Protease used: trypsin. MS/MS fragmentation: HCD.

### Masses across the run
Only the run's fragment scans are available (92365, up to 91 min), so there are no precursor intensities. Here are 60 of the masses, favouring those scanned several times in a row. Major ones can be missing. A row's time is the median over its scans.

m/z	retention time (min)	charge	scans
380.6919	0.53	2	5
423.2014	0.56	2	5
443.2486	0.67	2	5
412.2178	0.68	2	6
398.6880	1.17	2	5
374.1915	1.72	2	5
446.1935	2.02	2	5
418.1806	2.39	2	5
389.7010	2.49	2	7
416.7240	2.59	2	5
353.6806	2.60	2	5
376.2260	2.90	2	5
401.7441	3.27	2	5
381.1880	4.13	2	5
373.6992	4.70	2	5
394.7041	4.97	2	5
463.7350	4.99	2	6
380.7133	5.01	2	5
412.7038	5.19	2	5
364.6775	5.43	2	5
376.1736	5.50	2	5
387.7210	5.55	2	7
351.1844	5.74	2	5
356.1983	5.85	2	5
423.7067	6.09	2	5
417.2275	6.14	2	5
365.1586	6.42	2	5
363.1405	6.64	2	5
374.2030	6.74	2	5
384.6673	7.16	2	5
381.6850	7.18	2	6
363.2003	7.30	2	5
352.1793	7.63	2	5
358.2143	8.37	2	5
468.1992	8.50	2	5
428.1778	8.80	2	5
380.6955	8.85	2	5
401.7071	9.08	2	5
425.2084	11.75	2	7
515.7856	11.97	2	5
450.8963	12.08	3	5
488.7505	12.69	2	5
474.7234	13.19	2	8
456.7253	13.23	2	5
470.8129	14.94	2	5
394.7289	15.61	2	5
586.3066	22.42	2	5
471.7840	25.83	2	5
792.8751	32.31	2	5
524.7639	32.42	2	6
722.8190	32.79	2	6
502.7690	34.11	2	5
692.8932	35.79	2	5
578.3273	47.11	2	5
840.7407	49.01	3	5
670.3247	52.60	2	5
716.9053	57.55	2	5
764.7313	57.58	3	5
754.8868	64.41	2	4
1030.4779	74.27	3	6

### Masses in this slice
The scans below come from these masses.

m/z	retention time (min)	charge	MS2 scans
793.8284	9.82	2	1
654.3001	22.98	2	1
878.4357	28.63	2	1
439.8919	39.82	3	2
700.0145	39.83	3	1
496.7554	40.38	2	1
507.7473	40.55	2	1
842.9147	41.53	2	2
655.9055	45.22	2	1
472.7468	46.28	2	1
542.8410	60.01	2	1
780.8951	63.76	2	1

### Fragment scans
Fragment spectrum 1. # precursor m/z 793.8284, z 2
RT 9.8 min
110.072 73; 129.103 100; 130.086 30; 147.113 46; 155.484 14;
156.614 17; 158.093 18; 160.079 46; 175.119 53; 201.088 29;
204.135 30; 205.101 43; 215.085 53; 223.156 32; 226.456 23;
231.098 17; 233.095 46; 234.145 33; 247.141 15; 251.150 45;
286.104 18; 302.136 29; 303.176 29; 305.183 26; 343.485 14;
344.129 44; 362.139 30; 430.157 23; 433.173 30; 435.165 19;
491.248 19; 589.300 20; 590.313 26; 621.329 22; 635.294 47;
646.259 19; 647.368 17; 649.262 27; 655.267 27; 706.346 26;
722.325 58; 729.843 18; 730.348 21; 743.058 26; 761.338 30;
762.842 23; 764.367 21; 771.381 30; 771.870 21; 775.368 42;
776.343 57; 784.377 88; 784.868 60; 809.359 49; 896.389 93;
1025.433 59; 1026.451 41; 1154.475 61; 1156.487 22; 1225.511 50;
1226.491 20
Peptide candidates:
- MTEAEESSSGSGEASK (confidence 99%)
Ion assignments:
  129.103 y1-H2O
  130.086 y1-NH3
  147.113 y1
  205.101 a2
  215.085 b2-H2O
  233.095 b2
  234.145 y2
  305.183 y3
  344.129 b3-H2O
  362.139 b3
  433.173 b4
  491.248 y5
  635.294 y7
  722.325 y8
  809.359 y9
  896.389 y10
  1025.433 y11
  1154.475 y12
  1225.511 y13

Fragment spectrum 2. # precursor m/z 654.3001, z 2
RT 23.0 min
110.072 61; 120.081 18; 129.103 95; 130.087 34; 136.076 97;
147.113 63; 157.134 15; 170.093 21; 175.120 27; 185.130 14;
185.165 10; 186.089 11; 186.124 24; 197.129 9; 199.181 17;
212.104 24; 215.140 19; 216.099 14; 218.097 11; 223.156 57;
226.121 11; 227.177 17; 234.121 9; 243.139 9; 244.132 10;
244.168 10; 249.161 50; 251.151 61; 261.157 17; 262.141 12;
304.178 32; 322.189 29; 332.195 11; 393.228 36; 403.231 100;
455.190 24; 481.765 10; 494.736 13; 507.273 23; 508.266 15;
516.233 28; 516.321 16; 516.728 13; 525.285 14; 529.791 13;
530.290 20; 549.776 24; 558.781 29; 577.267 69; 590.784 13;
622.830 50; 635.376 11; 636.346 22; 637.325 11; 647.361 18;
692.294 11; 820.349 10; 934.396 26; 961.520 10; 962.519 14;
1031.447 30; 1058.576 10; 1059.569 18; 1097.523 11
Peptide candidates:
- LYPNQDPSMDK (confidence 99%)
Ion assignments:
  129.103 y1-H2O
  130.087 y1-NH3
  136.076 imm Y
  147.113 y1
  244.132 y2-H2O
  249.161 a2
  262.141 y2
  455.190 internal PNQD
  516.233 y9 2+
  577.267 y5
  692.294 y6
  820.349 y7
  934.396 y8
  1031.447 y9

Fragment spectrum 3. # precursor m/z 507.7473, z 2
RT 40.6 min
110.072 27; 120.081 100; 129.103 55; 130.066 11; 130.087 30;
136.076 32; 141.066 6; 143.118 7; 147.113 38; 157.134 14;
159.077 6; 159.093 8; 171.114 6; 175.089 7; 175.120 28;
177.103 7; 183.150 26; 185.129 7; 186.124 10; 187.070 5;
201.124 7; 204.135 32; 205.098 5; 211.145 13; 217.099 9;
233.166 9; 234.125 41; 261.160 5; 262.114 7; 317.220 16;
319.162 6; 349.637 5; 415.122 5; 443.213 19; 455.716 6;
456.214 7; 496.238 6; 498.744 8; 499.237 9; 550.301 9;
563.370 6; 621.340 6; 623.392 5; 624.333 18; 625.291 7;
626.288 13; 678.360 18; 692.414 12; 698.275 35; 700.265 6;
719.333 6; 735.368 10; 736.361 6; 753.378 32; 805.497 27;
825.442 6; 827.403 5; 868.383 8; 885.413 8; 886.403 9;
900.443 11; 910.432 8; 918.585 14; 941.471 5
Peptide candidates:
- NFEGLDLGK + a sodium ion in place of a proton (+21.982 Da) (site open) (confidence 45%)
- NFEGLDIGK + a sodium ion in place of a proton (+21.982 Da) (site open) (confidence 45%)
Ion assignments for the first candidate:
  120.081 imm F
  129.103 y1-H2O
  130.087 y1-NH3
  143.118 internal GL-CO
  147.113 y1
  159.077 internal EG-CO
  171.114 internal GL
  186.124 y2-H2O
  187.070 internal EG
  204.135 y2
  234.125 a2
  317.220 y3
  498.744 precursor-H2O 2+
  499.237 precursor-NH3 2+
  624.333 y6
  698.275 b6
  735.368 y7-H2O
  736.361 y7-NH3
  753.378 y7
  868.383 b8
  900.443 y8

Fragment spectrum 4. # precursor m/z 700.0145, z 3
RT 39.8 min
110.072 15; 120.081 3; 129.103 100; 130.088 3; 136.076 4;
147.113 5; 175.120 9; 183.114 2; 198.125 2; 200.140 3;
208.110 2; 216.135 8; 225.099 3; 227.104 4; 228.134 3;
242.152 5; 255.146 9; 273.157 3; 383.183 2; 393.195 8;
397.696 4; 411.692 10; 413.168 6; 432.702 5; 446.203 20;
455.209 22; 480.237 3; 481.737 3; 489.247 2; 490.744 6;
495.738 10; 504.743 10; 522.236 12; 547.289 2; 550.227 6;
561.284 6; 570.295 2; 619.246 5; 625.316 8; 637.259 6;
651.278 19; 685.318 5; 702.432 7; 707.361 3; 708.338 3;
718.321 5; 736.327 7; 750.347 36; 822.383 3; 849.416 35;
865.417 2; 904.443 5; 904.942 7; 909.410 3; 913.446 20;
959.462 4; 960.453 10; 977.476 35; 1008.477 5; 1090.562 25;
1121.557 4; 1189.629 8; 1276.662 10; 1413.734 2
Peptide candidates:
- GSKPEADHSVIQVVEESMR (confidence 99%)
Ion assignments:
  110.072 imm H
  175.120 y1
  198.125 internal SK-H2O
  200.140 internal QV-CO
  216.135 internal SK
  225.099 internal HS
  227.104 internal PE
  228.134 internal QV
  242.152 internal IQ
  255.146 b3-H2O
  273.157 b3
  393.195 y3
  411.692 b8 2+
  413.168 internal PEAD
  446.203 b9-H2O 2+
  455.209 b9 2+
  480.237 y8-H2O 2+
  489.247 y8 2+
  495.738 b10-H2O 2+
  504.743 b10 2+
  522.236 y4
  550.227 internal PEADH
  561.284 b11 2+
  570.295 b6
  625.316 b12 2+
  637.259 internal PEADHS
  651.278 y5
  685.318 b7
  707.361 y12 2+
  750.347 y6
  822.383 b8
  849.416 y7
  904.443 y16-H2O 2+
  904.942 y16-H2O 2+ isotope
  909.410 b9
  913.446 y16 2+
  959.462 y8-H2O
  960.453 y8-NH3
  977.476 y8
  1008.477 b10
  1090.562 y9
  1121.557 b11
  1189.629 y10
  1276.662 y11
  1413.734 y12

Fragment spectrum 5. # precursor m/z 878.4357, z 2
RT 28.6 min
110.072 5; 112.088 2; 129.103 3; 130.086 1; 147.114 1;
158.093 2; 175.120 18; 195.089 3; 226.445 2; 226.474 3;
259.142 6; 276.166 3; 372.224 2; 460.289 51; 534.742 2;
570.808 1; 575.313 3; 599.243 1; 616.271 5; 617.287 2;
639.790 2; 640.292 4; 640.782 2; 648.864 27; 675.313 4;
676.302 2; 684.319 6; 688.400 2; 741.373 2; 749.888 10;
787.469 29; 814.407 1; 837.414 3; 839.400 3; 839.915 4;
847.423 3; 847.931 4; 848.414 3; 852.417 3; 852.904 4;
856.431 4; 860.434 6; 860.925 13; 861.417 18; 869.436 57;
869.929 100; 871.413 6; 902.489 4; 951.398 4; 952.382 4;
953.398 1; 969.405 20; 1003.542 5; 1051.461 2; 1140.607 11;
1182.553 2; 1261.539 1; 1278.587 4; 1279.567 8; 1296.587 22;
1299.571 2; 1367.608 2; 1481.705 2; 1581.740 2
Peptide candidates:
- QESDRHTDVLDAITR (confidence 99%)
Ion assignments:
  110.072 imm H
  112.088 imm R-NH3
  158.093 y1-NH3
  175.120 y1
  259.142 y2-NH3
  276.166 y2
  372.224 y3-NH3
  460.289 y4
  534.742 b9 2+
  570.808 y10 2+
  575.313 y5
  599.243 b5-NH3
  616.271 b5
  639.790 b11-H2O 2+
  640.292 b11-NH3 2+
  648.864 y11 2+
  675.313 b12-H2O 2+
  684.319 b12 2+
  688.400 y6
  741.373 y13-NH3 2+
  749.888 y13 2+
  787.469 y7
  814.407 y14 2+
  869.436 precursor-H2O 2+
  869.929 precursor-NH3 2+
  902.489 y8
  951.398 b8-H2O
  952.382 b8-NH3
  969.405 b8
  1003.542 y9
  1051.461 b9-NH3
  1140.607 y10
  1278.587 b11-H2O
  1279.567 b11-NH3
  1296.587 b11
  1367.608 b12
  1581.740 b14

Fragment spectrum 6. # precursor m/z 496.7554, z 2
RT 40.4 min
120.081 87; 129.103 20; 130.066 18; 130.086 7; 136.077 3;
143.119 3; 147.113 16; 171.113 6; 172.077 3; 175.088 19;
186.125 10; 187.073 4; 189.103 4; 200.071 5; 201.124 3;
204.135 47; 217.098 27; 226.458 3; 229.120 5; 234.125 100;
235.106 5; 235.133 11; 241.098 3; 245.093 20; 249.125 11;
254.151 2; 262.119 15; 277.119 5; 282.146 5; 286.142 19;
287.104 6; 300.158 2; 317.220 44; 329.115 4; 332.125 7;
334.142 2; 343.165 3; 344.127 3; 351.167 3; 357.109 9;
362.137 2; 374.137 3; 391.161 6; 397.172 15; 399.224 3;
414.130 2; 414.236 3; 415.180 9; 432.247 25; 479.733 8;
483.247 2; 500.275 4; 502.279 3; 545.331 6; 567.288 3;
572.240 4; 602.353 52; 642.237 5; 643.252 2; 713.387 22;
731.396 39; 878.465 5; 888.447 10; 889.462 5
Peptide candidates:
- NFEGLDLGK (confidence 70%)
- NFEGLDIGK (confidence 30%)
Ion assignments for the first candidate:
  120.081 imm F
  129.103 y1-H2O
  130.086 y1-NH3
  143.119 internal GL-CO
  147.113 y1
  171.113 internal GL
  186.125 y2-H2O
  187.073 internal EG
  201.124 internal LD-CO
  204.135 y2
  229.120 internal LD
  234.125 a2
  245.093 b2-NH3
  249.125 internal FE-CO
  262.119 b2
  277.119 internal FE
  282.146 internal EGL-H2O
  286.142 internal GLD
  300.158 internal EGL
  317.220 y3
  334.142 internal FEG
  374.137 b3-NH3
  391.161 b3
  399.224 internal GLDL
  414.236 y4-H2O
  432.247 y4
  545.331 y5
  602.353 y6
  713.387 y7-H2O
  731.396 y7
  878.465 y8

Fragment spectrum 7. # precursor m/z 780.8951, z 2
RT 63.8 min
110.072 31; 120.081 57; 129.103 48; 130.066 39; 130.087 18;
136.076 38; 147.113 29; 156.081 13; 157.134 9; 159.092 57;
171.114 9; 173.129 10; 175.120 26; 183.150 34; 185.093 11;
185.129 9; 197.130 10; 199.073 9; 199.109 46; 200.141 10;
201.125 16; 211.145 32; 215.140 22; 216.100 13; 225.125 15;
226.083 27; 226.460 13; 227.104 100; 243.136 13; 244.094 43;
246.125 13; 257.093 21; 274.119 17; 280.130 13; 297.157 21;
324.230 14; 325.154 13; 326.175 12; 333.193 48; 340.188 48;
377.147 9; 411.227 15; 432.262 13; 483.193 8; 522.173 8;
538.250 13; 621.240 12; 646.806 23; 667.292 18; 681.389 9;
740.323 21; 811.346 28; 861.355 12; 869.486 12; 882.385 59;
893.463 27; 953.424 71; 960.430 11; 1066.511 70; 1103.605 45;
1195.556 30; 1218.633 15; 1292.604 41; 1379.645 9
Peptide candidates:
- ENVDPLLIEDFEK (confidence 99%)
Ion assignments:
  120.081 imm F
  129.103 y1-H2O
  130.087 y1-NH3
  147.113 y1
  216.100 a2
  226.083 b2-H2O
  244.094 b2
  325.154 b3-H2O
  538.250 y4
  667.292 y5
  893.463 y7
  1103.605 y9
  1218.633 y10

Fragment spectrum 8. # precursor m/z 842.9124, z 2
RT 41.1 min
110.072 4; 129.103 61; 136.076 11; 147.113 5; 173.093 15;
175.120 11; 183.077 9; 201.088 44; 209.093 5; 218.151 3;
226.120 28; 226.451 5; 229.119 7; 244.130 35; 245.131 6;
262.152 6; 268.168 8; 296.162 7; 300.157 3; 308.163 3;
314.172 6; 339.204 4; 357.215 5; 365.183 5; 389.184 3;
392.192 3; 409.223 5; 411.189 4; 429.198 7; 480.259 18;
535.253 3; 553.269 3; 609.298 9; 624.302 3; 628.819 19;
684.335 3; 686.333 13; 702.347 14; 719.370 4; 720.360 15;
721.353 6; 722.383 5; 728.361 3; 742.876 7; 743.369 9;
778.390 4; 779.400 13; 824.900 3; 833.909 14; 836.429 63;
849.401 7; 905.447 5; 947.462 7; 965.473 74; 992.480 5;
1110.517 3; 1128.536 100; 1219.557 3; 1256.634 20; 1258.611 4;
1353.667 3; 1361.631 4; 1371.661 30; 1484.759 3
Peptide candidates:
- EAIDKYEGGLEAFSR (confidence 99%)
Ion assignments:
  136.076 imm Y
  173.093 a2
  175.120 y1
  183.077 b2-H2O
  201.088 b2
  229.119 internal ID
  244.130 internal DK
  245.131 internal DK isotope
  262.152 y2
  296.162 b3-H2O
  300.157 internal AID
  314.172 b3
  357.215 internal IDK
  392.192 y3-NH3
  409.223 y3
  411.189 b4-H2O
  429.198 b4
  480.259 y4
  609.298 y5
  628.819 y11 2+
  686.333 y12 2+
  702.347 b6-H2O
  720.360 b6
  722.383 y6
  742.876 y13 2+
  778.390 y14 2+
  779.400 y7
  833.909 precursor-H2O 2+
  836.429 y8
  849.401 b7
  947.462 y9-H2O
  965.473 y9
  1110.517 y10-H2O
  1128.536 y10
  1256.634 y11
  1258.611 b12-H2O
  1371.661 y12

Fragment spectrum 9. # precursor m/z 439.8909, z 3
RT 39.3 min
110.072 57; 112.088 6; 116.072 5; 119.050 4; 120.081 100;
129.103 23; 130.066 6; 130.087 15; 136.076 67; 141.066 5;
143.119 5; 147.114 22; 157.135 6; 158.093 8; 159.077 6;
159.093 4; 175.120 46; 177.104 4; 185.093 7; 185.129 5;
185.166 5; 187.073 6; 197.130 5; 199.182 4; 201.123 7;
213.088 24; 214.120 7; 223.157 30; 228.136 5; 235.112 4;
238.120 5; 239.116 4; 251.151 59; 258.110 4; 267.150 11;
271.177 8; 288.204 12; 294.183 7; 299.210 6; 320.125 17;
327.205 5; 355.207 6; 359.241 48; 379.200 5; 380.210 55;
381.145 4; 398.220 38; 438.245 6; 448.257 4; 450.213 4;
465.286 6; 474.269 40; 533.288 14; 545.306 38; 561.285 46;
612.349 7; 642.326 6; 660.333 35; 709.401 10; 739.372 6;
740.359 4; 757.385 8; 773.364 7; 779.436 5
Peptide candidates:
- HLFYPDADALR (confidence 99%)
Ion assignments:
  110.072 imm H
  112.088 imm R-NH3
  120.081 imm F
  136.076 imm Y
  157.135 internal AL-CO
  158.093 y1-NH3
  159.077 internal DA-CO
  175.120 y1
  185.093 internal PD-CO
  185.129 internal AL
  187.073 internal DA
  213.088 internal PD
  223.157 a2
  251.151 b2
  258.110 internal ADA
  271.177 y2-NH3
  288.204 y2
  359.241 y3
  379.200 y7 2+
  380.210 b3-H2O
  398.220 b3
  474.269 y4
  533.288 a4
  545.306 y5
  561.285 b4
  642.326 y6-H2O
  660.333 y6
  739.372 y7-H2O
  740.359 y7-NH3
  757.385 y7
  773.364 b6

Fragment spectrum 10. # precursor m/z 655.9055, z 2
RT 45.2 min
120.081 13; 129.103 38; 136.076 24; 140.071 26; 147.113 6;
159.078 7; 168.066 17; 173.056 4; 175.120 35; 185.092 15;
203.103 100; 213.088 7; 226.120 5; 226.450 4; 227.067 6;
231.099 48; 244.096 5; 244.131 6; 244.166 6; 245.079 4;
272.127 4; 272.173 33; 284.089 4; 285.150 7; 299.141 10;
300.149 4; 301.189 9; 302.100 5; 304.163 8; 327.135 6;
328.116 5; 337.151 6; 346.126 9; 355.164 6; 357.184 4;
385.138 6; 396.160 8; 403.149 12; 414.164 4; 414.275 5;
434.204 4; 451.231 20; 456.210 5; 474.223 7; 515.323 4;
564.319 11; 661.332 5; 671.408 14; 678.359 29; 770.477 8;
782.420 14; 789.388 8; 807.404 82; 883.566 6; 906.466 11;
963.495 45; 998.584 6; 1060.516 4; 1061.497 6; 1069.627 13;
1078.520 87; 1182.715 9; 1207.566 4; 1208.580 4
Peptide candidates:
- KLADLVGVTLGPK (confidence 90%)
Ion assignments:
  129.103 y1-H2O
  147.113 y1
  244.166 y2
  301.189 y3
  414.275 y4
  515.323 y5
  671.408 y7
  770.477 y8
  883.566 y9
  998.584 y10
  1069.627 y11
  1182.715 y12

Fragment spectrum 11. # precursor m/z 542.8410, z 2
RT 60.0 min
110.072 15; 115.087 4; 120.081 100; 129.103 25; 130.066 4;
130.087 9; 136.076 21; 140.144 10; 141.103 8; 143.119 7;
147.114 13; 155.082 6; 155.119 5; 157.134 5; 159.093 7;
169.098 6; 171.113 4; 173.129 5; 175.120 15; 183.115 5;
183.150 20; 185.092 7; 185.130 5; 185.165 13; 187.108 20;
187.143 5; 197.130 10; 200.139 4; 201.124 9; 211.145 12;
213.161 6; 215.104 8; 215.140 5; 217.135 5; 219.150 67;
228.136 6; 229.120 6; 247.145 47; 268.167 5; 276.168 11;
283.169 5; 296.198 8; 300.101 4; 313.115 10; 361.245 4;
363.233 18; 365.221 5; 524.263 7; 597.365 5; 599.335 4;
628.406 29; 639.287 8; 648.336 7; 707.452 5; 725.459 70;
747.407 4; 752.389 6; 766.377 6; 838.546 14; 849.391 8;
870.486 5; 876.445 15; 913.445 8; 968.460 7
Peptide candidates:
- FVLPPGLTLK (confidence 99%)
Ion assignments:
  120.081 imm F
  129.103 y1-H2O
  130.087 y1-NH3
  143.119 internal GL-CO
  147.114 y1
  155.082 internal PG
  171.113 internal GL
  183.150 internal LP-CO
  185.165 internal VL-CO
  187.143 internal LT-CO
  197.130 internal LT-H2O
  211.145 internal LP
  213.161 internal VL
  215.140 internal LT
  219.150 a2
  247.145 b2
  268.167 internal PGL
  361.245 y3
  363.233 y7 2+
  365.221 internal LPPG
  628.406 y6
  707.452 y7-H2O
  725.459 y7
  838.546 y8

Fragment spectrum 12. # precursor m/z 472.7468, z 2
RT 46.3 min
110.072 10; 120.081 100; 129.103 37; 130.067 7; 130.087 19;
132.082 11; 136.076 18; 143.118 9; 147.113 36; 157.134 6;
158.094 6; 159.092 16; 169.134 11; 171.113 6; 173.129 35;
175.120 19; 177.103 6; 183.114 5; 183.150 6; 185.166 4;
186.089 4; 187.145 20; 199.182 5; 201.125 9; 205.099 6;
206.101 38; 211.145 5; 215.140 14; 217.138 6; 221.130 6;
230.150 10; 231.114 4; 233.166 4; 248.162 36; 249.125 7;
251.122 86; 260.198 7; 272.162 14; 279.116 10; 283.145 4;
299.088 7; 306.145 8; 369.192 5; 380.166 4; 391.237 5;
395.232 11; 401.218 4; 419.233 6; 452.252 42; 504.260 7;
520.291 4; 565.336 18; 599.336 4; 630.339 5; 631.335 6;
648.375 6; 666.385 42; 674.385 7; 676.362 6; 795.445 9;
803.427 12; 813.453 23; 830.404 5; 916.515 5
Peptide candidates:
- MFTIGFTK (confidence 90%)
Ion assignments:
  120.081 imm F
  129.103 y1-H2O
  130.087 y1-NH3
  143.118 internal IG-CO
  147.113 y1
  171.113 internal IG
  177.103 internal GF-CO
  187.145 internal TI-CO
  205.099 internal GF
  215.140 internal TI
  221.130 internal FT-CO
  230.150 y2-H2O
  231.114 internal FT-H2O
  248.162 y2
  249.125 internal FT
  251.122 a2
  272.162 internal TIG
  279.116 b2
  306.145 internal GFT
  380.166 b3
  395.232 y3
  419.233 internal FTIG
  452.252 y4
  565.336 y5
  648.375 y6-H2O
  666.385 y6
  795.445 y7-H2O
  813.453 y7

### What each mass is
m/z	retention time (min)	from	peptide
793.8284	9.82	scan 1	MTEAEESSSGSGEASK
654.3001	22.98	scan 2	LYPNQDPSMDK
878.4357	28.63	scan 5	QESDRHTDVLDAITR
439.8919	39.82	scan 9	HLFYPDADALR
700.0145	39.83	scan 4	GSKPEADHSVIQVVEESMR
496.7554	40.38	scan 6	NFEGLDLGK (I or L uncertain)
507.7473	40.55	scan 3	NFEGLDLGK plus a sodium ion in place of a proton (+21.982 Da), site not determined (I or L uncertain)
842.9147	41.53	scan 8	EAIDKYEGGLEAFSR
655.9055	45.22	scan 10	KLADLVGVTLGPK
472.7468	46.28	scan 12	MFTIGFTK
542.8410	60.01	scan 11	FVLPPGLTLK
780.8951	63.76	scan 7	ENVDPLLIEDFEK